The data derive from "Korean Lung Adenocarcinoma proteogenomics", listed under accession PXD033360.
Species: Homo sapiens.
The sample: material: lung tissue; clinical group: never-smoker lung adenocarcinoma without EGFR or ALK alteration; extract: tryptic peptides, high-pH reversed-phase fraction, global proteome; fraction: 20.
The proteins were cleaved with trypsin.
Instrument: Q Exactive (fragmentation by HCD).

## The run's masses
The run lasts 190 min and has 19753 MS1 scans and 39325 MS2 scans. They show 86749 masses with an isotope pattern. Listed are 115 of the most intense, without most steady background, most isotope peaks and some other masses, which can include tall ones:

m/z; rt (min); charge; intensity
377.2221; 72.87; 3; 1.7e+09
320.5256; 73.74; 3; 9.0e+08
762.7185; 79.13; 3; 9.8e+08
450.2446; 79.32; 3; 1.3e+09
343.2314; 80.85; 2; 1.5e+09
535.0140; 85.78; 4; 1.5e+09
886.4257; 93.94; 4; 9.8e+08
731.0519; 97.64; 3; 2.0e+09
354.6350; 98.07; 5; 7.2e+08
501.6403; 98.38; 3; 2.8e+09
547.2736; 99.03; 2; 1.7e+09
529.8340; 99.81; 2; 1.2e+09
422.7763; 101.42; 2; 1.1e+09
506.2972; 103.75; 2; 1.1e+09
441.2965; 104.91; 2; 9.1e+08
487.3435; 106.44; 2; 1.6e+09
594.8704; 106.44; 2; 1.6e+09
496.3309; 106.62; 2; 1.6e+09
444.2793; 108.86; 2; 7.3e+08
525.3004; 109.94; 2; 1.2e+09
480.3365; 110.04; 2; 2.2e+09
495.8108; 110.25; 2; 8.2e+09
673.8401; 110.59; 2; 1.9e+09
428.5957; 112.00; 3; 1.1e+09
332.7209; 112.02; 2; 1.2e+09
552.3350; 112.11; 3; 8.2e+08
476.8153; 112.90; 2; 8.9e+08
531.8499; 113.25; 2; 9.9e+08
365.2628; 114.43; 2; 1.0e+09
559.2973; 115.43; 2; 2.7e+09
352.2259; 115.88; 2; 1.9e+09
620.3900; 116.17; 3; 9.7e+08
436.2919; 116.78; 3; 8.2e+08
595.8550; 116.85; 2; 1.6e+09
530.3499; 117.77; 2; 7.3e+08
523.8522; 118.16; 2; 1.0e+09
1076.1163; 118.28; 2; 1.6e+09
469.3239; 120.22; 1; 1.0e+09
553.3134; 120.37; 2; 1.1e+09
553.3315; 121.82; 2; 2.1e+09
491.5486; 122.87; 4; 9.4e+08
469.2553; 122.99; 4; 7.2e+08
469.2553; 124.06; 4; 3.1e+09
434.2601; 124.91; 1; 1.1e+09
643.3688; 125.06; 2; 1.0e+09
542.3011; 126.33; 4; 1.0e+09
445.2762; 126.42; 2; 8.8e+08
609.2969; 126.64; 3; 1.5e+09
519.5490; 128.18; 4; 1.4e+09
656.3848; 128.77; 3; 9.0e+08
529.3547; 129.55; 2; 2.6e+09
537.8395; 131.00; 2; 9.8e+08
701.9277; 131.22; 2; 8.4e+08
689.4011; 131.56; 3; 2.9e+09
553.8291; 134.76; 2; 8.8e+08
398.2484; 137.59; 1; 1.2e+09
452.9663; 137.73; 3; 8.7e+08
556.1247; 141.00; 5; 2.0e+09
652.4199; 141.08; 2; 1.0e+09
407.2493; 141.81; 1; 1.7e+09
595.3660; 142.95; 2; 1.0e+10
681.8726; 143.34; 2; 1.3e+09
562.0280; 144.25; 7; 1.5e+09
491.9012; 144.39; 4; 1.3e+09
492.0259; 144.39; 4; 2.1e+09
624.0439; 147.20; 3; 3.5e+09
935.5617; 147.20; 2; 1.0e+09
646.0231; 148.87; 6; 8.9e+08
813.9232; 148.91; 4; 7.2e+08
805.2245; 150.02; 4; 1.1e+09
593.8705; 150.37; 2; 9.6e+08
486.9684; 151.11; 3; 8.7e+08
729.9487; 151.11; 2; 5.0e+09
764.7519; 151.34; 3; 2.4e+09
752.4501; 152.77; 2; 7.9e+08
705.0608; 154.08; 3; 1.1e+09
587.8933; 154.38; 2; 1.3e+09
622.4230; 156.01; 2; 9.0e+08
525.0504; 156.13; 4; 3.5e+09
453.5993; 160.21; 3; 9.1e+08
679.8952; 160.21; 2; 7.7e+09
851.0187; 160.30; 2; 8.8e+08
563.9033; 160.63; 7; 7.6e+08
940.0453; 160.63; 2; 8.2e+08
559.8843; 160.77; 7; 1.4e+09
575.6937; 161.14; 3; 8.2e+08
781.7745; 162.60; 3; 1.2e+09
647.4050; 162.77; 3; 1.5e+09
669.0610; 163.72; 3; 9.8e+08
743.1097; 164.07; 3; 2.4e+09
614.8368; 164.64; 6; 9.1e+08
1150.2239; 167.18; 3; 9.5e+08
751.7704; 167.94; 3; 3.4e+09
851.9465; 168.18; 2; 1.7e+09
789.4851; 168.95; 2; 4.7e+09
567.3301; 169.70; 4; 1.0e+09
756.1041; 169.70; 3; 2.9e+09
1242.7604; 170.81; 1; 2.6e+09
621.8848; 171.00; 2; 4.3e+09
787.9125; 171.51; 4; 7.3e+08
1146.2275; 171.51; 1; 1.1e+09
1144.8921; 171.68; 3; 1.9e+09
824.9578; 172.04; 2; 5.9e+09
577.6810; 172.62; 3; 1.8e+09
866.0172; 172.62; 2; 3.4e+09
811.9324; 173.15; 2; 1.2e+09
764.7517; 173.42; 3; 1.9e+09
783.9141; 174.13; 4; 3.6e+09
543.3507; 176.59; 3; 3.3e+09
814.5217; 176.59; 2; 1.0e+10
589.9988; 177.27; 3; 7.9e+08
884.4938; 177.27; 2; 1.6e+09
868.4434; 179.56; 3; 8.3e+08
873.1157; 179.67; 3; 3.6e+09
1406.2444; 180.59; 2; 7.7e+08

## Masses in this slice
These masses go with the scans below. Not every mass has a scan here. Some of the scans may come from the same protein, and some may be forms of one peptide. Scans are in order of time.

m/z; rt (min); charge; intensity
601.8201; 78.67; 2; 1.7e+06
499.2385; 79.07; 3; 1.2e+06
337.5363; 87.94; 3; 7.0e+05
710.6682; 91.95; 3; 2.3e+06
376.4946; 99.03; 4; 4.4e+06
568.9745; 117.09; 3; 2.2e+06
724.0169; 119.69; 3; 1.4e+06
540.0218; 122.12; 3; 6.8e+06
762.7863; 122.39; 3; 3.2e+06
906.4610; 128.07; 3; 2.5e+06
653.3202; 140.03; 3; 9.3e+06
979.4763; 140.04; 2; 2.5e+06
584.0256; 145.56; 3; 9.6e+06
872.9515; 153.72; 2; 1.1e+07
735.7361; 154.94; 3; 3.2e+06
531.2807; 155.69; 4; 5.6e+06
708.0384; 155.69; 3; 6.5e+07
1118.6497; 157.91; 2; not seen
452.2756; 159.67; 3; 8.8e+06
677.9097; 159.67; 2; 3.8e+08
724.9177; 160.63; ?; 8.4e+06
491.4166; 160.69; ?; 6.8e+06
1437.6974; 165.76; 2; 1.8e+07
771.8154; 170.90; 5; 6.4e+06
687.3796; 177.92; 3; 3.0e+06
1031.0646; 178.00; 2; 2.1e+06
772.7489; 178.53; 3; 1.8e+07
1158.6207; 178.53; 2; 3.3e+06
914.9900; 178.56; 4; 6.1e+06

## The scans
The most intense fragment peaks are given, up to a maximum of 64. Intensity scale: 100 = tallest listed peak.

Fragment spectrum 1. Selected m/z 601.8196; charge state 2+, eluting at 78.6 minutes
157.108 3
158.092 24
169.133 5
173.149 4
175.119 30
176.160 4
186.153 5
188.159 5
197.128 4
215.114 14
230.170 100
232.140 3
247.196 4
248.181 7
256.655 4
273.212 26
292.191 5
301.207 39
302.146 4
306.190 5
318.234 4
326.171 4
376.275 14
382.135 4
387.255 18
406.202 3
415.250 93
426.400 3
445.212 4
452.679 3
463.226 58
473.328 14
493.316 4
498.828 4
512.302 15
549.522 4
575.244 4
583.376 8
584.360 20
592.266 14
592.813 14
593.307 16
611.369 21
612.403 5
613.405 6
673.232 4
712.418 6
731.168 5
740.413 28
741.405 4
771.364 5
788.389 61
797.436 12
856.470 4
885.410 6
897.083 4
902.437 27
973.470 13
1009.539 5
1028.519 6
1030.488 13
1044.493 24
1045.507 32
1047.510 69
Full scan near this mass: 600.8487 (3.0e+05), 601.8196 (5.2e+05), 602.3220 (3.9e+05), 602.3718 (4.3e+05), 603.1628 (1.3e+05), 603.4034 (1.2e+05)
Interpreted peaks:
whole tag	230.170
b2	415.250
y8	788.389
y5	463.226
b1	301.207
y1	175.119
b5	740.413
y9	902.437
a1	273.212
y1-NH3	158.092
b4	611.369
a2	387.255
precursor-NH3^2	593.307
b3	512.302
y6	592.266
y2-NH3	215.114
precursor-H2O^2	592.813
b6	797.436
a4	583.376
y9-NH3	885.410
b9	1028.519
a5	712.418
y8-NH3	771.364
int PV-CO	169.133
y6-NH3	575.244
y5-H2O	445.212
y3-NH3	302.146
int PV	197.128
int PVE	326.171
y4	406.202
y2	232.140
y1-H2O	157.108
Top hit: [TMT6plex]-ANPVEGSSGR
Confidence: confident, 99%
From: Poly(rC)-binding protein 1 (PCBP1, Q15365)

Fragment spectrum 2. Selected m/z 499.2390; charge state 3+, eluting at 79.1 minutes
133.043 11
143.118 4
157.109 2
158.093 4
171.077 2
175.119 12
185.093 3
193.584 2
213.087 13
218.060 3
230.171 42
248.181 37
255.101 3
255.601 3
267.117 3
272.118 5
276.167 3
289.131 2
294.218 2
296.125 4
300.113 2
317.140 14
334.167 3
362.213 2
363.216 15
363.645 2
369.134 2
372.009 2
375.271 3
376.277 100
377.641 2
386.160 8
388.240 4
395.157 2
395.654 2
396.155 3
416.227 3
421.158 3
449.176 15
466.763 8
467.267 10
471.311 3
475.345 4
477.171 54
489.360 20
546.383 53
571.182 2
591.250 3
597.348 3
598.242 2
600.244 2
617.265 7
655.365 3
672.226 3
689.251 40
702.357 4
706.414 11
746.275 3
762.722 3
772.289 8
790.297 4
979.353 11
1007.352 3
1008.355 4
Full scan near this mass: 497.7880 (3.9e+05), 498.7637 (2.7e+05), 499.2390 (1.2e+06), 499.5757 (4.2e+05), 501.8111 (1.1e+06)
Interpreted peaks:
y1	376.277
b3	477.171
y3	546.383
whole tag	230.171
b5	689.251
y2	489.360
a3	449.176
b2	317.140
int PD	213.087
C(cam) immonium	133.043
a8	979.353
y4	706.414
b6-H2O	772.289
b6	790.297
b8 13C	1008.355
b8	1007.352
int PD-CO	185.093
b5-NH3	672.226
int C[Carbamidomethyl]G	218.060
b2-NH3	300.113
b6^2	395.654
Top hit: RC[Carbamidomethyl]C[Carbamidomethyl]PDTC[Carbamidomethyl]GIK[TMT6plex]
Confidence: confident, 99%
From: Antileukoproteinase (SLPI, P03973)

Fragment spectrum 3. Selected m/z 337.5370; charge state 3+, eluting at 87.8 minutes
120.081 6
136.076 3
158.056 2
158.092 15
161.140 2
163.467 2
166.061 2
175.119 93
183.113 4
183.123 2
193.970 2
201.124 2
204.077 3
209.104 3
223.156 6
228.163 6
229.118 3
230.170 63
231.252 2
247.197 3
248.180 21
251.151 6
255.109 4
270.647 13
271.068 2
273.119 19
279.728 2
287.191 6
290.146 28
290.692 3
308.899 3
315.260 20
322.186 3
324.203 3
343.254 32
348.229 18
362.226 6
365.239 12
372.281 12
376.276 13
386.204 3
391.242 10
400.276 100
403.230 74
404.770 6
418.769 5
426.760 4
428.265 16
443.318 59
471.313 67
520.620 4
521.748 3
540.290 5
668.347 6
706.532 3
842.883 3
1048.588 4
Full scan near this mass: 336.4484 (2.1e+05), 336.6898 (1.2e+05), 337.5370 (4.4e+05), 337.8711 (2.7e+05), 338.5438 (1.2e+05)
Interpreted peaks:
b2	400.276
y1	175.119
y3	403.230
b3	471.313
whole tag	230.170
a3	443.318
b1	343.254
y2	290.146
a1	315.260
y2-NH3	273.119
y1-NH3	158.092
y4^2	270.647
a2	372.281
int HL	251.151
int HL-CO	223.156
y6	668.347
y4	540.290
y3-NH3	386.204
int LD	229.118
int AHL	322.186
int AH	209.104
int LD-CO	201.124
Top hit: [TMT6plex]-LGAHLDR
Confidence: confident, 99%
From: Cullin-associated NEDD8-dissociated protein 2 (CAND2, O75155) (or a close relative)

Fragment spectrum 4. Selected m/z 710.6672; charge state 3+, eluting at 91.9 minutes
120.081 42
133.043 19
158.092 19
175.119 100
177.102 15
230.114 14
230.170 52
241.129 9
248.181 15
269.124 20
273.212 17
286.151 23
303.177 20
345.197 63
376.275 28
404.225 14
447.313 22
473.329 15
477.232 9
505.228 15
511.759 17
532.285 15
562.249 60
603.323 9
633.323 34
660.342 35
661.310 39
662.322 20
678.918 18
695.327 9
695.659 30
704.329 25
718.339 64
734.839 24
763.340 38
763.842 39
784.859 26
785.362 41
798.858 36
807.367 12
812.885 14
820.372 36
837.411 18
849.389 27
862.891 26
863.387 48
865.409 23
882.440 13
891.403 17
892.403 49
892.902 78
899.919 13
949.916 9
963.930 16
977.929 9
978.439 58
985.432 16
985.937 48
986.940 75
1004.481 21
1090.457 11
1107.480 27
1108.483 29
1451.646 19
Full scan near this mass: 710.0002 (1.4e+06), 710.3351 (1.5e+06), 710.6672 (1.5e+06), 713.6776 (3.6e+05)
Interpreted peaks:
y1	175.119
y16^2 13C	892.902
b5	718.339
b1	345.197
b3	562.249
y9	978.439
whole tag	230.170
y16^2	892.403
b14^2 13C	863.387
F immonium	120.081
b12^2 13C	763.842
b12^2	763.340
b13^2	798.858
y7	820.372
y6	660.342
y10 13C	1108.483
y10	1107.480
b14^2	862.891
precursor-NH3^3	704.329
y2-NH3	286.151
b6	865.409
b7-NH3	1004.481
y2	303.177
C(cam) immonium	133.043
y1-NH3	158.092
a6	837.411
b2	505.228
y4	532.285
y3	404.225
int QT	230.114
y10-NH3	1090.457
a2	477.232
y5	603.323
Top hit: [TMT6plex]-DC[Carbamidomethyl]GVGFREGTC[Carbamidomethyl]GAQTQR isolated at M+2
Confidence: confident, 99%
From: Midkine (MDK, P21741)

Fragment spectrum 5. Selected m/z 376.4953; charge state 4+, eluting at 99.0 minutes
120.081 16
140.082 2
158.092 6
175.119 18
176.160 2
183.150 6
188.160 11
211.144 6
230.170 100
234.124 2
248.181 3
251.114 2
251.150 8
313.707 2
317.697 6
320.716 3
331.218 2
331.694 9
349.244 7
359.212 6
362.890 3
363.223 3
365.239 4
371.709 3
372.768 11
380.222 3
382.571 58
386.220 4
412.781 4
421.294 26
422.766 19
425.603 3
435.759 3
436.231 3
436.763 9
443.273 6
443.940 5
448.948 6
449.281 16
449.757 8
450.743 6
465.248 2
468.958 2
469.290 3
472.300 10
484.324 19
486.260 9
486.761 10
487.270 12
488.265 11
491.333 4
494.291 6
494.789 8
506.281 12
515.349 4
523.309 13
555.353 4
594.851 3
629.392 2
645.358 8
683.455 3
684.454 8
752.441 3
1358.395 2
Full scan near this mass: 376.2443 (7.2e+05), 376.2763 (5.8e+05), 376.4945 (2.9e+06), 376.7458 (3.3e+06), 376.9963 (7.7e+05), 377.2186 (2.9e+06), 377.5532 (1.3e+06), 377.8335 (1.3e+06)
Interpreted peaks:
whole tag	230.170
y5^2	421.294
y1	175.119
F immonium	120.081
y4^2	372.768
b5^2	436.763
b3^2	331.694
b3-NH3	645.358
y1-NH3	158.092
y5-NH3^2	412.781
b4^2	380.222
b4-NH3^2	371.709
Top hit: [TMT6plex]-REFPLK[TMT6plex]VR
Confidence: tentative, 55%
From: Ubiquitin domain-containing protein 1 (UBTD1, Q9HAC8), if the peptide is right

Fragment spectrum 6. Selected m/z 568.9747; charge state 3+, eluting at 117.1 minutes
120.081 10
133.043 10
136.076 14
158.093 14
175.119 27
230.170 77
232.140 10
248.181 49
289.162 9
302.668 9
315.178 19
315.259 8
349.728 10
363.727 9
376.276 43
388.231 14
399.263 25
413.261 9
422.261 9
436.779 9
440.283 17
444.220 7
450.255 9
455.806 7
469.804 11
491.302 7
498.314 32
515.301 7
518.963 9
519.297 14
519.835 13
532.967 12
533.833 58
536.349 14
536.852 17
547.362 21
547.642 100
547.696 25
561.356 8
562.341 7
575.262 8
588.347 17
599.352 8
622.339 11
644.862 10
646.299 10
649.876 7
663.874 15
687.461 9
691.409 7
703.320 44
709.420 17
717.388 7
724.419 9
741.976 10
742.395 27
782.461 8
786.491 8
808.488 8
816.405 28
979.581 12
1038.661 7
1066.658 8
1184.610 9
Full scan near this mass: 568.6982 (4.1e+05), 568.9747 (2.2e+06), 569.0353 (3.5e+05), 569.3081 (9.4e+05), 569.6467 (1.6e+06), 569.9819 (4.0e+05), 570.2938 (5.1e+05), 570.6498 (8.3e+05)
Interpreted peaks:
precursor-CH4SO^3	547.642
whole tag	230.170
b9^2	533.833
y7-CH4SO	703.320
b8^2	498.314
y8-CH4SO	816.405
y1	175.119
y3-CH4SO	315.178
b5-NH3	709.420
b2-NH3	440.283
b11^2	663.874
b3-H2O	536.349
y1-NH3	158.093
b7^2	469.804
y2	232.140
y6-CH4SO	646.299
b5^2	363.727
b6^2	413.261
y12-CH4SO	1184.610
b10^2	599.352
b9	1066.658
b6-NH3	808.488
y5-CH4SO	575.262
y4-CH4SO	444.220
a9	1038.661
Top hit: [TMT6plex]-ARPATVLGAMEM[Oxidation]GR
Confidence: confident, 98%
From: Aldo-keto reductase family 7 member A3 (AKR7A3, O95154) (or a close relative)

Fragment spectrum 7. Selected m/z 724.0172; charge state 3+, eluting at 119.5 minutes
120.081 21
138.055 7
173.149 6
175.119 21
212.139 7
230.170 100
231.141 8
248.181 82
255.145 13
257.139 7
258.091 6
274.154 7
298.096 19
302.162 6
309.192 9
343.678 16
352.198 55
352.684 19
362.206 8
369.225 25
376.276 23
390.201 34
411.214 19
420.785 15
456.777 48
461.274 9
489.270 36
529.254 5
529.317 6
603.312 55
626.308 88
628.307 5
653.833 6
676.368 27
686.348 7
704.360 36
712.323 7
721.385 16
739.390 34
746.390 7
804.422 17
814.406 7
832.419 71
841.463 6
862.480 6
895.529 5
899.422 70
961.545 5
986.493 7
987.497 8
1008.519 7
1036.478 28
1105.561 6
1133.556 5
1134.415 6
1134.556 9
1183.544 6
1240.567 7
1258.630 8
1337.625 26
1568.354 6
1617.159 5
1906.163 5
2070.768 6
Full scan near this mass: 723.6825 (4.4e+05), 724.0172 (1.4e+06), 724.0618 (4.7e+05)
Interpreted peaks:
whole tag	230.170
y5	626.308
b5	832.419
y7	899.422
y3-NH3	352.198
b3	603.312
b2	489.270
b4	704.360
b1	390.201
y6	739.390
y8	1036.478
a4	676.368
y11	1337.625
y3	369.225
F immonium	120.081
y1	175.119
int HC[Carbamidomethyl]	298.096
a5	804.422
y2-NH3	255.145
a2	461.274
b8 13C	1134.556
b7 13C	987.497
a1	362.206
b5-H2O	814.406
b7	986.493
y10	1240.567
b4-H2O	686.348
int PGFHC[Carbamidomethyl]L	712.323
int PC[Carbamidomethyl]	258.091
a8	1105.561
y9	1183.544
b8	1133.556
y4	529.254
Top hit: [TMT6plex]-C[Carbamidomethyl]VNTQPGFHC[Carbamidomethyl]LPC[Carbamidomethyl]PPR isolated at M+1
Confidence: confident, 99%
From: Thrombospondin-2 (THBS2, P35442)

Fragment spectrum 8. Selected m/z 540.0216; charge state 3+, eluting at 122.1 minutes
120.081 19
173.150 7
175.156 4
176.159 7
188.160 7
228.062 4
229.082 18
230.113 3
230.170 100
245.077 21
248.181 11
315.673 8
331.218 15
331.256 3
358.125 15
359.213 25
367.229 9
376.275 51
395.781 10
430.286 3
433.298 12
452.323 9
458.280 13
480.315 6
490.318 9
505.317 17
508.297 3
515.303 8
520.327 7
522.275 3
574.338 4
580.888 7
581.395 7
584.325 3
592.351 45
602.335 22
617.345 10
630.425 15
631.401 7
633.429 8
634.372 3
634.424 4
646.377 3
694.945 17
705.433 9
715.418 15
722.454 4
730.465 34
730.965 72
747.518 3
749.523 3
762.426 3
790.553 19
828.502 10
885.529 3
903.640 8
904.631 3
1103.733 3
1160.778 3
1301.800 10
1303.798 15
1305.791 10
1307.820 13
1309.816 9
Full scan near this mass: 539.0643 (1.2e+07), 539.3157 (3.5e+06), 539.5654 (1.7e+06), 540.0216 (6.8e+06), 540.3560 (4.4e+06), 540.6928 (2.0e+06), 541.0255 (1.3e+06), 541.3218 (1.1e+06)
Interpreted peaks:
whole tag	230.170
y1	376.275
b1	359.213
b4	602.335
y3	790.553
y8^2	630.425
a1	331.218
b5	715.418
b2	458.280
y3^2	395.781
b6	828.502
y4^2	452.323
b3	515.303
y4	903.640
y7^2	580.888
a4	574.338
a2	430.286
y7	1160.778
b4-H2O	584.325
b7	885.529
Top hit: [TMT6plex]-EVGSIIGK[TMT6plex]K[TMT6plex]
Confidence: confident, 99%
From: Poly(rC)-binding protein 1 (PCBP1, Q15365) (or a close relative)

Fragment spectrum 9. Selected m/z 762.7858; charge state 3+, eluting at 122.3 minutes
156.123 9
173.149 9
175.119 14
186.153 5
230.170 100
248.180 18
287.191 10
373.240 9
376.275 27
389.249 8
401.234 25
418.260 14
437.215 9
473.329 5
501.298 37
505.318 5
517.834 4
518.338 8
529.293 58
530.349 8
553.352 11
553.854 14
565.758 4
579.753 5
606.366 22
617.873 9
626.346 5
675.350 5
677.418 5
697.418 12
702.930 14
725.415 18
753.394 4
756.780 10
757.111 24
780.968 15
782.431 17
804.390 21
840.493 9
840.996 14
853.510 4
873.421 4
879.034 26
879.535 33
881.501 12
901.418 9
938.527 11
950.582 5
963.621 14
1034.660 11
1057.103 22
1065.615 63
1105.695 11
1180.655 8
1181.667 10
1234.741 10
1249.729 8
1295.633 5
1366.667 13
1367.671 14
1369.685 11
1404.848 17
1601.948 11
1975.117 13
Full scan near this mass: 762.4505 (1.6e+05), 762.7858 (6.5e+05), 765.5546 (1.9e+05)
Interpreted peaks:
whole tag	230.170
b3	529.293
a3	501.298
y13^2 13C	879.535
y1	376.275
y13^2	879.034
b2	401.234
precursor-NH3^3 13C	757.111
y3	606.366
b5	725.415
b6	782.431
y9	1404.848
y11^2	780.968
y6^2 13C	553.854
b13^2 13C	840.996
y4	963.621
y9^2	702.930
a5	697.418
b7	881.501
b8	938.527
y6^2	553.352
y5	1034.660
y6	1105.695
precursor-NH3^3	756.780
b1	287.191
y7	1234.741
b10 13C	1181.667
b13^2	840.493
a2	373.240
y7^2	617.873
y5^2 13C	518.338
int AK[TMT6plex]T	530.349
b10	1180.655
b4	626.346
y2	505.318
y5^2	517.834
a7	853.510
Top hit: [TMT6plex]-GNQPVGVGLEAAK[TMT6plex]TEK[TMT6plex] isolated at M+1
Confidence: confident, 99%
From: Thrombospondin-2 (THBS2, P35442)

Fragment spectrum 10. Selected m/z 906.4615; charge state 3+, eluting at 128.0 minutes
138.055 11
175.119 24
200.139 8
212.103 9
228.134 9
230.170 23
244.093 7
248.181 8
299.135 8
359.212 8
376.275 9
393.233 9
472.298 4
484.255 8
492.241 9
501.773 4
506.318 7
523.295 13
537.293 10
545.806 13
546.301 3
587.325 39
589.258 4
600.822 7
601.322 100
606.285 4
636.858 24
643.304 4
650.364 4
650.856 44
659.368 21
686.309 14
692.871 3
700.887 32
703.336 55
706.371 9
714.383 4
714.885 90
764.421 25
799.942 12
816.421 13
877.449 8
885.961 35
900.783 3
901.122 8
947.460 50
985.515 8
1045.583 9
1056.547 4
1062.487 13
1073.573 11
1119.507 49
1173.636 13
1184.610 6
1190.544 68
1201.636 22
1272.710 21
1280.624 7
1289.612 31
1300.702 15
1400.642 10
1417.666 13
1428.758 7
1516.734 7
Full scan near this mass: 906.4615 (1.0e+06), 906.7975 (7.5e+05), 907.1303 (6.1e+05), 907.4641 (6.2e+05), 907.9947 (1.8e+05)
Interpreted peaks:
b9^2	601.322
b11^2	714.885
y11	1190.544
y6	703.336
y8	947.460
y10	1119.507
b10^2	650.856
b15^2	885.961
y12	1289.612
b12^2	764.421
y1	175.119
whole tag	230.170
b9	1201.636
a10	1272.710
b10	1300.702
y6-NH3	686.309
a9	1173.636
y13	1417.666
y7	816.421
y9	1062.487
b13^2	799.942
b8	1073.573
b8^2	537.293
y13-NH3	1400.642
a8	1045.583
y4	492.241
int PN	212.103
int QV	228.134
b11-NH3^2	706.371
b7-NH3	985.515
precursor-NH3^3 13C	901.122
b1	359.212
int QV-CO	200.139
b15-NH3^2	877.449
int PNS	299.135
y14	1516.734
b11	1428.758
int AGD	244.093
b9-NH3	1184.610
y5-NH3	589.258
b18^2	1056.547
b2	472.298
b7^2	501.773
y5	606.285
precursor-NH3^3	900.783
Top hit: [TMT6plex]-EIRESTGAQVQVAGDMLPNSTER
Confidence: confident, 99%
From: Poly(rC)-binding protein 1 (PCBP1, Q15365) (or a close relative)

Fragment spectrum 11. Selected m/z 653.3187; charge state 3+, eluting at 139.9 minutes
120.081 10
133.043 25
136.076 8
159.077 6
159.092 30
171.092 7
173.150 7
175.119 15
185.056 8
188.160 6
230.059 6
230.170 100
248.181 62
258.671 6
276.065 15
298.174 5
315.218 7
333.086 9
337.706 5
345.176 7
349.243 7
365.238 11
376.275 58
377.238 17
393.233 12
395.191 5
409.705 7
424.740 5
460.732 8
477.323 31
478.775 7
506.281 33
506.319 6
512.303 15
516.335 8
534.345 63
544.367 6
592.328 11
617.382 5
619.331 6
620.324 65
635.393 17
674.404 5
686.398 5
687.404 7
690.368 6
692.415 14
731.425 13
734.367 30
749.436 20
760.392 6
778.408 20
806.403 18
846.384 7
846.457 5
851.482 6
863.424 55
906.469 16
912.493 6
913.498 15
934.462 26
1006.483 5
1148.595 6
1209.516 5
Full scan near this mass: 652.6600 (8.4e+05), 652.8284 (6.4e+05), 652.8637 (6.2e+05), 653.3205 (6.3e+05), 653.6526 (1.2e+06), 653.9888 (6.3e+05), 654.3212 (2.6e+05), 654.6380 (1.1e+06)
Interpreted peaks:
whole tag	230.170
b3	620.324
y3	534.345
y1	376.275
b5	863.424
b2	506.281
y2	477.323
W immonium	159.092
b6	934.462
C(cam) immonium	133.043
a4	778.408
y6	749.436
b4	806.403
b1	377.238
y4	635.393
a6	906.469
int C[Carbamidomethyl]D	276.065
y5	692.415
y6-H2O	731.425
a3	592.328
F immonium	120.081
int C[Carbamidomethyl]DG	333.086
y3-H2O	516.335
a1	349.243
int GT	159.077
y3-H2O^2	258.671
y5-H2O	674.404
y7-H2O	846.457
y4-H2O	617.382
y5-H2O^2	337.706
b8	1209.516
y8-H2O	1006.483
Top hit: [TMT6plex]-FENWGAC[Carbamidomethyl]DGGTGTK[TMT6plex]
Confidence: confident, 99%
From: Midkine (MDK, P21741)

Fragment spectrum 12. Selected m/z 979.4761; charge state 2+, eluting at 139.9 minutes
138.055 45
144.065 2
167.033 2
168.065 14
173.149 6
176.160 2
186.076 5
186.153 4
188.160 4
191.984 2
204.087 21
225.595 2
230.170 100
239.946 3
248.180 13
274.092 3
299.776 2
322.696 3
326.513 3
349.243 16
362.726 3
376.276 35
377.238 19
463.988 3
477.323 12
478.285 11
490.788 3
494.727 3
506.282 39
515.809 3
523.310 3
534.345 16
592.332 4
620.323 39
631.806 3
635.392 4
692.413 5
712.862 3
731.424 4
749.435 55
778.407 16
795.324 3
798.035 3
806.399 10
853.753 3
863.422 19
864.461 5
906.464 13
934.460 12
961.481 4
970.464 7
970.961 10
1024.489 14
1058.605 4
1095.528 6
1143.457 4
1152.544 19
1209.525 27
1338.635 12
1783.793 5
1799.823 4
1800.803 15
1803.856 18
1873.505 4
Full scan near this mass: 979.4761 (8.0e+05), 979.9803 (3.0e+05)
Same neutral mass as scan 11, in a different charge state and at about the same time. The peaks in common include scan 11's b6, b8, y1, y2, y3, y4, y5 and y6.
Interpreted peaks:
whole tag	230.170
y6	749.435
b3	620.323
b2	506.282
y1	376.276
b8	1209.525
y10	1152.544
b5	863.422
b1	377.238
y3	534.345
a1	349.243
a4	778.407
y8	1024.489
a6	906.464
y2	477.323
y11	1338.635
b6	934.460
a2	478.285
b4	806.399
precursor-NH3^2	970.961
precursor-H2O^2	970.464
y9	1095.528
y5	692.413
y7	864.461
a3	592.332
y6-H2O	731.424
y4	635.392
Top hit: [TMT6plex]-FENWGAC[Carbamidomethyl]DGGTGTK[TMT6plex]
Confidence: confident, 99%
From: Midkine (MDK, P21741)

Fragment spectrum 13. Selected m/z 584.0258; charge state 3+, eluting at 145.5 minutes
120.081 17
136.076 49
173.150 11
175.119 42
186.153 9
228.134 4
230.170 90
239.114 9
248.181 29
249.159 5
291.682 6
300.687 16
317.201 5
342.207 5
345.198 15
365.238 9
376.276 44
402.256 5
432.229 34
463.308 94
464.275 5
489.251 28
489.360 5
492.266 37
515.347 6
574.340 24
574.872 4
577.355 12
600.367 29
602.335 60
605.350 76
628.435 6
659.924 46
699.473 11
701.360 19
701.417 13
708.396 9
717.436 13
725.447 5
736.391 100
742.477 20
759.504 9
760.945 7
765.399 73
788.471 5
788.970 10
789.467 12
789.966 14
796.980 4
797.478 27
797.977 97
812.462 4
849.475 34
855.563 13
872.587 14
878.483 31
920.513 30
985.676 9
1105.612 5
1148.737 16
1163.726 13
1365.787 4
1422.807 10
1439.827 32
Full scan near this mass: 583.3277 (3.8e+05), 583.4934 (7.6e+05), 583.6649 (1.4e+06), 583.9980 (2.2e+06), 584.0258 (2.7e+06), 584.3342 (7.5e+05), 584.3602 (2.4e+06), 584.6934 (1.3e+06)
Interpreted peaks:
whole tag	230.170
b5	765.399
b4	602.335
Y immonium	136.076
y9^2	659.924
y1	175.119
b2	432.229
b6	878.483
b3	489.251
a4	574.340
y4-NH3	742.477
y7	1148.737
y5	872.587
y10^2	717.436
y5-NH3	855.563
y4	759.504
y6	985.676
y3-NH3	628.435
y2-NH3	515.347
b1	317.201
b8	1105.612
y7^2	574.872
Top hit: [TMT6plex]-SDGIYIINLK[TMT6plex]R
Confidence: confident, 99%
From: Small ribosomal subunit protein uS2 (RPSA, P08865) (or a close relative)
Probable co-eluting peptide: [TMT6plex]-DFLMLAQTHSK[TMT6plex], 3+, precursor 583.66. Ions: y1 376.276, y2 463.308, b2 492.266, y3 600.367, b3 605.350, y4 701.417, b4 736.391, b5 849.475, b6 920.513

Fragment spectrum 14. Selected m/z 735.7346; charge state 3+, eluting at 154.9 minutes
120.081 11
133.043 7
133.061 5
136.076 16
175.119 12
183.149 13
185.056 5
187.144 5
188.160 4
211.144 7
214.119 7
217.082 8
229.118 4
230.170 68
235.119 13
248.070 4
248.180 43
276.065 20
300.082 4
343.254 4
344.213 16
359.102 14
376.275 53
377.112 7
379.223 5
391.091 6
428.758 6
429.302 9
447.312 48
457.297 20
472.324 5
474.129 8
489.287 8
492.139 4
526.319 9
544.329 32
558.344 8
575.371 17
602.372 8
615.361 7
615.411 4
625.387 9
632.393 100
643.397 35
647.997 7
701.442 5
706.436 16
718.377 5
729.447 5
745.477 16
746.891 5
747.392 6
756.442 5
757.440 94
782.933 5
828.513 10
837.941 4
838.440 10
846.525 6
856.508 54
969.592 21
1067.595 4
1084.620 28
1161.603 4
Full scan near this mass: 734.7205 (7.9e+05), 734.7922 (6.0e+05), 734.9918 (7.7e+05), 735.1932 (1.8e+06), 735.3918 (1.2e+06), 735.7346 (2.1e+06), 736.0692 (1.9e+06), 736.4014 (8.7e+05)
Interpreted peaks:
y4	632.393
b5	757.440
whole tag	230.170
b6	856.508
y1	376.275
y2	447.312
b4	643.397
b3	544.329
b8	1084.620
b7	969.592
b2	457.297
int DC[Carbamidomethyl]	276.065
y3	575.371
y5	745.477
b1	344.213
int C[Carbamidomethyl]DT-H2O	359.102
y6-H2O	828.513
b3-H2O	526.319
b4-H2O	625.387
a2	429.302
int DT	217.082
y3-NH3	558.344
y4-NH3	615.361
int VN	214.119
int C[Carbamidomethyl]DT	377.112
C(cam) immonium	133.043
y6	846.525
int DC[Carbamidomethyl]D	391.091
a5	729.447
b8-NH3	1067.595
int DC[Carbamidomethyl]DT	492.139
int LD	229.118
int DC[Carbamidomethyl]-CO	248.070
Top hit: [TMT6plex]-NISVNVLDC[Carbamidomethyl]DTIGQAK[TMT6plex]
Confidence: confident, 99%
From: Plexin-C1 (PLXNC1, O60486)

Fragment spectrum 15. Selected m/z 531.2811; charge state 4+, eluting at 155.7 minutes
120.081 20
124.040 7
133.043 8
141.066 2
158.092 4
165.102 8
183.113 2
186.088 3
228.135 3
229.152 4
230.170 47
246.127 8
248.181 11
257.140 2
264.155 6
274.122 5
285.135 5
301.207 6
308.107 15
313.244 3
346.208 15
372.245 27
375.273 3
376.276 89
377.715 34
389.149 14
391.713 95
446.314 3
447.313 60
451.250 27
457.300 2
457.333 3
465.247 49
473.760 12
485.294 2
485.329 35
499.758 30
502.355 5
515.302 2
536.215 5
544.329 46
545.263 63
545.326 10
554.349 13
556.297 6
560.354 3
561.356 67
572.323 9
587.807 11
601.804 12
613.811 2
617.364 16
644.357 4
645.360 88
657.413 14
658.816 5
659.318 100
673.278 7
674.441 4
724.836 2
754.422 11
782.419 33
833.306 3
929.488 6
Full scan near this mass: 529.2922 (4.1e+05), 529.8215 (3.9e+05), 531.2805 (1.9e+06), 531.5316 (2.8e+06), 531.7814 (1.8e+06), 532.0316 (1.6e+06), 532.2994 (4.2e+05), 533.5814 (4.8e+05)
Interpreted peaks:
b9^2	659.318
b5^2	391.713
y1	376.276
b4	645.360
y3	561.356
b7^2	545.263
y2	447.313
b6^2	465.247
whole tag	230.170
y3-NH3	544.329
b3	485.329
b5	782.419
b2	372.245
F immonium	120.081
a4	617.364
int FC[Carbamidomethyl]	308.107
int C[Carbamidomethyl]ID	389.149
y4-NH3	657.413
b8^2	601.804
a5	754.422
int LC[Carbamidomethyl]-CO	246.127
C(cam) immonium	133.043
b1	301.207
b6	929.488
int FC[Carbamidomethyl]ID	536.215
int HF	285.135
int LC[Carbamidomethyl]	274.122
int NA-CO	158.092
y4	674.441
a3	457.333
int NA	186.088
int LN	228.135
int HF-CO	257.140
b10^2	724.836
Top hit: [TMT6plex]-AALC[Carbamidomethyl]HFC[Carbamidomethyl]IDMLNAK[TMT6plex]
Confidence: confident, 99%
From: Alpha-soluble NSF attachment protein (NAPA, P54920)

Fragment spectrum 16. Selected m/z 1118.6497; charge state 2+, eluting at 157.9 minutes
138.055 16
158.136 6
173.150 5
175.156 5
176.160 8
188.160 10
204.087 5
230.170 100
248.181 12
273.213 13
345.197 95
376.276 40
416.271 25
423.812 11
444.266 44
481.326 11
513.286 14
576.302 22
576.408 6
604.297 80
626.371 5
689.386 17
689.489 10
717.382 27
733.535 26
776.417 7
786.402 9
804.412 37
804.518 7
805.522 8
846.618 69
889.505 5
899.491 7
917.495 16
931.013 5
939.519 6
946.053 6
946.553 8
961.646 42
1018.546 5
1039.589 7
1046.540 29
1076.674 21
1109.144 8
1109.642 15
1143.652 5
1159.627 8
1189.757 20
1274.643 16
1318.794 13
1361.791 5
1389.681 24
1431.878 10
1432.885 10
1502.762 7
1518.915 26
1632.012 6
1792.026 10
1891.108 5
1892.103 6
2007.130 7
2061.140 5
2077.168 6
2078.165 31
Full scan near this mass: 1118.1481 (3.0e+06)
Interpreted peaks:
whole tag	230.170
b1	345.197
b3	604.297
y3	846.618
b2	444.266
y4	961.646
y1	376.276
b5	804.412
b7	1046.540
b4	717.382
y9	1518.915
y2	733.535
a2	416.271
b10	1389.681
a3	576.302
y5	1076.674
y6	1189.757
a4	689.386
b6	917.495
b9	1274.643
precursor-NH3^2	1109.642
y7	1318.794
y8 13C	1432.885
y11	1792.026
y8	1431.878
b5-H2O	786.402
y12^2 13C	946.553
b8	1159.627
precursor-H2O^2	1109.144
b6-H2O	899.491
a5	776.417
b11	1502.762
y10	1632.012
y12 13C	1892.103
y12^2	946.053
a6	889.505
a7	1018.546
y12	1891.108
Top hit: [TMT6plex]-DVC[Carbamidomethyl]ISLEIDDLK[TMT6plex]K[TMT6plex] isolated at M+1
Confidence: confident, 99%
From: Eukaryotic translation initiation factor 3 subunit J (EIF3J, O75822)

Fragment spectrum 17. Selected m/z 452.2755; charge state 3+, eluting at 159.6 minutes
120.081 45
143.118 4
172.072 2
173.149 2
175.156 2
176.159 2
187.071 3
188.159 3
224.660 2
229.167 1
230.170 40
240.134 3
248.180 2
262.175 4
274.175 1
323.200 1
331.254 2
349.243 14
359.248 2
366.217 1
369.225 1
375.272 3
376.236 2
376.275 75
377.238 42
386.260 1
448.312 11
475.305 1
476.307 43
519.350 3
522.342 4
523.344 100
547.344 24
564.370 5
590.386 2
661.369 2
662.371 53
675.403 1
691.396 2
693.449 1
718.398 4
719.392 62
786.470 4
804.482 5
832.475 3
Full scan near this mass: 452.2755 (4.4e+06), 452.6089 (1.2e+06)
Interpreted peaks:
y2	523.344
y1	376.275
b5	719.392
b4	662.371
F immonium	120.081
b2	476.307
b1	377.238
whole tag	230.170
b3	547.344
a1	349.243
a2	448.312
a6	804.482
y2^2	262.175
int AD	187.071
b6	832.475
a3	519.350
a5	691.396
y1-NH3	359.248
y4	693.449
Top hit: [TMT6plex]-FVADGIFK[TMT6plex]
Confidence: confident, 99%
From: Small ribosomal subunit protein uS3 (RPS3, P23396)

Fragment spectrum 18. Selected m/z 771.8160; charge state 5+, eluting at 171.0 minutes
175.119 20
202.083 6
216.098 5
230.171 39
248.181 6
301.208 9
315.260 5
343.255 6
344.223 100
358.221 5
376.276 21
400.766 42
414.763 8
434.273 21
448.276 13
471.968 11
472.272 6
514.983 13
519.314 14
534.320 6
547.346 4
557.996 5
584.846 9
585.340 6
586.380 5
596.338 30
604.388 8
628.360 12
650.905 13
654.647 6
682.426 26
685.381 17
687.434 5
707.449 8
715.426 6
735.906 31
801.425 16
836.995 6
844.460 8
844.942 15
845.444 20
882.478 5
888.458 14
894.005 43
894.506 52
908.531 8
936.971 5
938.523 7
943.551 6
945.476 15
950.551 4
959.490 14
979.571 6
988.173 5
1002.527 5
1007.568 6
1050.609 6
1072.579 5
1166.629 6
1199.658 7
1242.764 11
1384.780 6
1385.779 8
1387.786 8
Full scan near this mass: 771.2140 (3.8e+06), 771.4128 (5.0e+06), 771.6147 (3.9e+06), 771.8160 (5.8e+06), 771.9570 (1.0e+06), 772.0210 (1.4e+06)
Interpreted peaks:
whole tag	230.171
y14^2	735.906
y6	682.426
y1	175.119
y16^2 13C	845.444
y13^2	685.381
y15^2	801.425
y16^2	844.942
y18^2	945.476
y17^2	888.458
b3	519.314
b2	448.276
y12^2	628.360
b1	301.208
y11^2	584.846
y8-NH3	908.531
y10-NH3	1050.609
y10^2	534.320
b7-CH4SO	943.551
y9-NH3	979.571
int IDK[TMT6plex]	586.380
y18-NH3^2	936.971
Top hit: [TMT6plex]-AFAM[Oxidation]IIDK[TMT6plex]LEEDINSSMTNSTAASRPPVTLR isolated at M+2
Confidence: fairly confident, 85%
From: Poly(rC)-binding protein 1 (PCBP1, Q15365)

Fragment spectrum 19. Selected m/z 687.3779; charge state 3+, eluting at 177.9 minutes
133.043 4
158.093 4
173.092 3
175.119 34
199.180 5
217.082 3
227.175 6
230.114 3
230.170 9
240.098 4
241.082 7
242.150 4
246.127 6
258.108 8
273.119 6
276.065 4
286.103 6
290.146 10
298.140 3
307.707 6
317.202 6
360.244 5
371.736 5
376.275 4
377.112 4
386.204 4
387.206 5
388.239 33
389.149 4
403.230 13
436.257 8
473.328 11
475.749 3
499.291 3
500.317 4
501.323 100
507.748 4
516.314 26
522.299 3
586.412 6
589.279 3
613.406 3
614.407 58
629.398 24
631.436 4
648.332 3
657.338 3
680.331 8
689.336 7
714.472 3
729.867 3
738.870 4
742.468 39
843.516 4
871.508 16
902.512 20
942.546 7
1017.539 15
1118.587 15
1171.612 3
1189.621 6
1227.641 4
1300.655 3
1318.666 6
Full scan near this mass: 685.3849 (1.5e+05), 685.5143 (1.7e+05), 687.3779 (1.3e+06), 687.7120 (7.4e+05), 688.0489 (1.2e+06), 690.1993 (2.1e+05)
Interpreted peaks:
b3	501.323
b4	614.407
b5	742.468
y1	175.119
b2	388.239
y4	516.314
y5	629.398
y7	902.512
b6	871.508
y9	1118.587
y8	1017.539
y3	403.230
a3	473.328
y2	290.146
whole tag	230.170
int QE	258.108
b7	942.546
y10	1189.621
a4	586.412
b1	317.202
y2-NH3	273.119
int LL	227.175
int C[Carbamidomethyl]LI	387.206
a2	360.244
int LL-CO	199.180
y3-NH3	386.204
a6	843.516
int LQ	242.150
C(cam) immonium	133.043
int QE-H2O	240.098
int TDC[Carbamidomethyl]	377.112
int DC[Carbamidomethyl]	276.065
y1-NH3	158.093
int DC[Carbamidomethyl]L	389.149
a5	714.472
int AT	173.092
y10-H2O	1171.612
int QE-CO	230.114
y4-NH3	499.291
int TD	217.082
Top hit: [TMT6plex]-SALLQEATDC[Carbamidomethyl]LILLDR
Confidence: confident, 99%
From: TELO2-interacting protein 2 (TTI2, Q6NXR4)

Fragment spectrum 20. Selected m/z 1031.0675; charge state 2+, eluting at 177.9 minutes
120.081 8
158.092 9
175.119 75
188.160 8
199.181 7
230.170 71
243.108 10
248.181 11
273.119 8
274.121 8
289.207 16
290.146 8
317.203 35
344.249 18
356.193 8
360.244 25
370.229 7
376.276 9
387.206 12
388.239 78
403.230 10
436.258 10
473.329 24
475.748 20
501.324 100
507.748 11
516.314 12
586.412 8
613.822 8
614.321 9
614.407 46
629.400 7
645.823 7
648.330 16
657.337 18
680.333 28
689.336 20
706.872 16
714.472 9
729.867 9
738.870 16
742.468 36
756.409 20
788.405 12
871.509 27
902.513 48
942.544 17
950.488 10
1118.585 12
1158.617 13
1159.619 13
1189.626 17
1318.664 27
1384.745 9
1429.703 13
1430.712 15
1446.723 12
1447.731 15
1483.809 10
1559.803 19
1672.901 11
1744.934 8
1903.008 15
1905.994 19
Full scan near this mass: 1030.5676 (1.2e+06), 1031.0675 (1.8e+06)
Interpreted peaks:
b3	501.324
b2	388.239
y1	175.119
whole tag	230.170
y7	902.513
b4	614.407
b5	742.468
b1	317.203
b6	871.509
a2	360.244
a3	473.329
y13	1559.803
y10	1189.626
b7	942.544
a1	289.207
y12 13C	1447.731
y12-NH3 13C	1430.712
b9 13C	1159.619
b9	1158.617
y12-NH3	1429.703
y4	516.314
y9	1118.585
y12	1446.723
int C[Carbamidomethyl]LI	387.206
y14	1672.901
y3	403.230
a5	714.472
y1-NH3	158.092
a4	586.412
y2	290.146
int C[Carbamidomethyl]L	274.121
y2-NH3	273.119
b2-H2O	370.229
y5	629.400
Top hit: [TMT6plex]-SALLQEATDC[Carbamidomethyl]LILLDR isolated at M+1
Confidence: confident, 99%
From: TELO2-interacting protein 2 (TTI2, Q6NXR4)

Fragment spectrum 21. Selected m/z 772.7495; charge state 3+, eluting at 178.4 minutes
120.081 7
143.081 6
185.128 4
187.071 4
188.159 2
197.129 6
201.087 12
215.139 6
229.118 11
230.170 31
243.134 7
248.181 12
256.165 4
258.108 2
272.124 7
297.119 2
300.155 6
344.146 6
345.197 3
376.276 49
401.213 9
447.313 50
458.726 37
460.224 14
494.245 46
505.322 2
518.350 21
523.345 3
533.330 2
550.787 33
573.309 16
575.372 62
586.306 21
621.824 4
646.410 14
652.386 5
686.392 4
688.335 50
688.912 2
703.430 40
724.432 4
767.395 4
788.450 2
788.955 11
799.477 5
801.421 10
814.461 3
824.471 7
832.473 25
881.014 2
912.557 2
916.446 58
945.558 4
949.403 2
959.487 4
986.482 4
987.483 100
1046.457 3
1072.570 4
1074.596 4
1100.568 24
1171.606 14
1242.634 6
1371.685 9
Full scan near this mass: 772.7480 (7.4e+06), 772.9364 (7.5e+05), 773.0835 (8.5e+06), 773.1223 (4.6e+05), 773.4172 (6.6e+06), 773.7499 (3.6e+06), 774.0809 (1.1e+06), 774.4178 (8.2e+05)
Interpreted peaks:
b7	987.483
y4	575.372
b6	916.446
b4	688.335
y2	447.313
y1	376.276
y6	703.430
whole tag	230.170
y7	832.473
b8	1100.568
y3	518.350
b3	573.309
b2	460.224
b9	1171.606
y5	646.410
int AE	201.087
int DI	229.118
b5	801.421
b11	1371.685
int AAE	272.124
int EI	243.134
b10	1242.634
int EI-CO	215.139
int DID	344.146
int LDA	300.155
int AA	143.081
y8	945.558
int DA	187.071
a7	959.487
a8	1072.570
int AL	185.128
int ALA	256.165
y9	1074.596
b1	345.197
y7-H2O	814.461
int EGA	258.108
Top hit: [TMT6plex]-DDIDLDALAAEIEGAGAAK[TMT6plex]
Confidence: confident, 99%
From: Eukaryotic translation initiation factor 5B (EIF5B, O60841)

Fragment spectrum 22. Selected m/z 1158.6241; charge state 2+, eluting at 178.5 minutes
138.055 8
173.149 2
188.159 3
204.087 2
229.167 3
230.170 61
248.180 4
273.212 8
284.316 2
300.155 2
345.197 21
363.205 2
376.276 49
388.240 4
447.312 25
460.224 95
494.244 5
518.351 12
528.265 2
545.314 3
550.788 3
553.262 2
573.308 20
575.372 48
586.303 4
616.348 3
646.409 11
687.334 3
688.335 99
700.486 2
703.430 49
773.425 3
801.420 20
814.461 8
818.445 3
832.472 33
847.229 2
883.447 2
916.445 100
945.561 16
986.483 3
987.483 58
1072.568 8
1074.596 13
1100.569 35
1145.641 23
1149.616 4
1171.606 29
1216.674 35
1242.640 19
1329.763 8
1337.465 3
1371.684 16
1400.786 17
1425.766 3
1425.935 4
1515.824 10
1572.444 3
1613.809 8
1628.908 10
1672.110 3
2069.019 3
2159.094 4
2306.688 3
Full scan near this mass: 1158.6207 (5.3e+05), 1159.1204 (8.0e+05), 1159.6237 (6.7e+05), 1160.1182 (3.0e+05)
Same neutral mass as scan 21, at another charge and at about the same time. The peaks in common include scan 21's y2, y3, y4, y5, y6, y7, y8 and y9.
Interpreted peaks:
b6	916.445
b4	688.335
b2	460.224
whole tag	230.170
b7	987.483
y1	376.276
y6	703.430
y4	575.372
b8	1100.569
y11	1216.674
y7	832.472
b9	1171.606
y2	447.312
y10	1145.641
b1	345.197
b3	573.308
b5	801.420
b10	1242.640
y13	1400.786
b11	1371.684
y8	945.561
y9	1074.596
y3	518.351
y5	646.409
y14	1515.824
y15	1628.908
b13	1613.809
a8	1072.568
y12	1329.763
y7-H2O	814.461
precursor-H2O^2	1149.616
a5	773.425
a3	545.314
int LDA	300.155
Top hit: [TMT6plex]-DDIDLDALAAEIEGAGAAK[TMT6plex]
Confidence: confident, 99%
From: Eukaryotic translation initiation factor 5B (EIF5B, O60841)

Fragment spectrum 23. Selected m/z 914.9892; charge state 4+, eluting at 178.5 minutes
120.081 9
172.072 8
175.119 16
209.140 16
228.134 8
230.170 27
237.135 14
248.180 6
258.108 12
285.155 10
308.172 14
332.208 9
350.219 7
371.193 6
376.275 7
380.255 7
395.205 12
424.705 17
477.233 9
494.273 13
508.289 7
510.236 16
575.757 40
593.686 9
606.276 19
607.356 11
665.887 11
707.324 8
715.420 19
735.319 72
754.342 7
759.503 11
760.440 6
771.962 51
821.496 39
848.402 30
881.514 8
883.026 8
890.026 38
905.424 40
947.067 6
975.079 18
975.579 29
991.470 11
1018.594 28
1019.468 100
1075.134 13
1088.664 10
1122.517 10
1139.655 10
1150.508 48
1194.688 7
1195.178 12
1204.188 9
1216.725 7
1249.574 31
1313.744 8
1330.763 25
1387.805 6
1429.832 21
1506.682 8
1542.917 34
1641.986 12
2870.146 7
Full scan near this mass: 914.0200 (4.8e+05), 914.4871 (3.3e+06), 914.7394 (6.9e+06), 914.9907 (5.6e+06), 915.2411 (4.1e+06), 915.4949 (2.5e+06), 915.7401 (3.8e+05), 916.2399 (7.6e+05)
Interpreted peaks:
b7	1019.468
b4	735.319
y11^2	771.962
b8	1150.508
b6	905.424
y12^2	821.496
y13^2	890.026
y11	1542.917
b9	1249.574
b5	848.402
y6	975.579
y16^2	1018.594
whole tag	230.170
y9	1330.763
y10	1429.832
b3	606.276
y10^2	715.420
y15^2	975.079
y1	175.119
int HV-CO	209.140
int HV	237.135
int GLH	308.172
y17^2	1075.134
int QE	258.108
y12	1641.986
y19-NH3^2	1195.178
int SGLH	395.205
a7	991.470
y4	759.503
y9^2	665.887
y18^2	1139.655
y7	1088.664
int LGN	285.155
a8	1122.517
b2	477.233
y13^3	593.686
b11	1506.682
y9-NH3	1313.744
a4	707.324
y13-NH3^2	881.514
int VQ	228.134
int GN	172.072
y19-H2O^2	1194.688
int LHV	350.219
y8	1216.725
y4^2	380.255
int QEL	371.193
Top hit: [TMT6plex]-SC[Carbamidomethyl]EELGNMVQELSGLHVLVNQLSENLK[TMT6plex]R isolated at M+2
Confidence: confident, 98%
From: Thrombospondin-2 (THBS2, P35442)

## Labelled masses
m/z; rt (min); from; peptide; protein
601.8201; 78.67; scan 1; [TMT6plex]-ANPVEGSSGR; PCBP1
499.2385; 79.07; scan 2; RC[Carbamidomethyl]C[Carbamidomethyl]PDTC[Carbamidomethyl]GIK[TMT6plex]; SLPI
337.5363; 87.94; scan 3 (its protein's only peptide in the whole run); [TMT6plex]-LGAHLDR; CAND2 (or a close relative) (rests on one peptide)
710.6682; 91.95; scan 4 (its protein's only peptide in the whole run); [TMT6plex]-DC[Carbamidomethyl]GVGFREGTC[Carbamidomethyl]GAQTQR isolated at M+2; MDK (rests on one peptide)
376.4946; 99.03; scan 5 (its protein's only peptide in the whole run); [TMT6plex]-REFPLK[TMT6plex]VR (uncertain); UBTD1, if the peptide is right (rests on one peptide)
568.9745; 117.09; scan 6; [TMT6plex]-ARPATVLGAMEM[Oxidation]GR; AKR7A3 (or a close relative)
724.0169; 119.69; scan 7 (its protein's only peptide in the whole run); [TMT6plex]-C[Carbamidomethyl]VNTQPGFHC[Carbamidomethyl]LPC[Carbamidomethyl]PPR isolated at M+1; THBS2 (rests on one peptide)
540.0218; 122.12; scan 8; [TMT6plex]-EVGSIIGK[TMT6plex]K[TMT6plex]; PCBP1 (or a close relative)
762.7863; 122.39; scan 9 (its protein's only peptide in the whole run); [TMT6plex]-GNQPVGVGLEAAK[TMT6plex]TEK[TMT6plex] isolated at M+1; THBS2 (rests on one peptide)
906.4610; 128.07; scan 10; [TMT6plex]-EIRESTGAQVQVAGDMLPNSTER; PCBP1 (or a close relative)
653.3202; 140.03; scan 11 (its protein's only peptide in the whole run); [TMT6plex]-FENWGAC[Carbamidomethyl]DGGTGTK[TMT6plex]; MDK (rests on one peptide)
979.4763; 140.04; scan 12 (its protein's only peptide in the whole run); [TMT6plex]-FENWGAC[Carbamidomethyl]DGGTGTK[TMT6plex]; MDK (rests on one peptide)
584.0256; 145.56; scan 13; [TMT6plex]-SDGIYIINLK[TMT6plex]R; RPSA (or a close relative)
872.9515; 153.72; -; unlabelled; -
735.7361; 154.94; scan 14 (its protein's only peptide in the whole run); [TMT6plex]-NISVNVLDC[Carbamidomethyl]DTIGQAK[TMT6plex]; PLXNC1 (rests on one peptide)
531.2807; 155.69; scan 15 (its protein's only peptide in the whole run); [TMT6plex]-AALC[Carbamidomethyl]HFC[Carbamidomethyl]IDMLNAK[TMT6plex]; NAPA (rests on one peptide)
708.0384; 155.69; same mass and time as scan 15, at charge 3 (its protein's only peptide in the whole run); [TMT6plex]-AALC[Carbamidomethyl]HFC[Carbamidomethyl]IDMLNAK[TMT6plex]; NAPA (rests on one peptide)
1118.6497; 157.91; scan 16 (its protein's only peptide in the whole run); [TMT6plex]-DVC[Carbamidomethyl]ISLEIDDLK[TMT6plex]K[TMT6plex] isolated at M+1; EIF3J (rests on one peptide)
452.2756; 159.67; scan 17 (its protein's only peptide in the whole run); [TMT6plex]-FVADGIFK[TMT6plex]; RPS3 (rests on one peptide)
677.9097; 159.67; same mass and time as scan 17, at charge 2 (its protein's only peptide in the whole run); [TMT6plex]-FVADGIFK[TMT6plex]; RPS3 (rests on one peptide)
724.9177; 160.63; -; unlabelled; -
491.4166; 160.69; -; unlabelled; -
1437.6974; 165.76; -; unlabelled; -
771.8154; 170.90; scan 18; [TMT6plex]-AFAM[Oxidation]IIDK[TMT6plex]LEEDINSSMTNSTAASRPPVTLR isolated at M+2; PCBP1
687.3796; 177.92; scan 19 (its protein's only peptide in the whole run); [TMT6plex]-SALLQEATDC[Carbamidomethyl]LILLDR; TTI2 (rests on one peptide)
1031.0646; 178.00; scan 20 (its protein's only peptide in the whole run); [TMT6plex]-SALLQEATDC[Carbamidomethyl]LILLDR isolated at M+1; TTI2 (rests on one peptide)
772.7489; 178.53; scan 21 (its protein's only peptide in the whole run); [TMT6plex]-DDIDLDALAAEIEGAGAAK[TMT6plex]; EIF5B (rests on one peptide)
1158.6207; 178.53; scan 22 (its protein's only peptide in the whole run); [TMT6plex]-DDIDLDALAAEIEGAGAAK[TMT6plex]; EIF5B (rests on one peptide)
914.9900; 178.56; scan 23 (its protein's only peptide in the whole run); [TMT6plex]-SC[Carbamidomethyl]EELGNMVQELSGLHVLVNQLSENLK[TMT6plex]R isolated at M+2; THBS2 (rests on one peptide)

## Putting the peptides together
- Scans 1, 8, 10 and 18: 4 peptides of Poly(rC)-binding protein 1 (PCBP1, Q15365). These scans cover residues 24-32, 71-101, 122-144 and 316-325 of its 356 residues. 2 of the peptides could also come from a close relative.
- Scans 4, 11 and 12: 2 peptides of Midkine (MDK, P21741). These scans cover residues 51-67 and 88-101 of its 143 residues.
- Scans 7, 9 and 23: 3 peptides of Thrombospondin-2 (THBS2, P35442). These scans cover residues 269-296, 610-625 and 628-643 of its 1172 residues.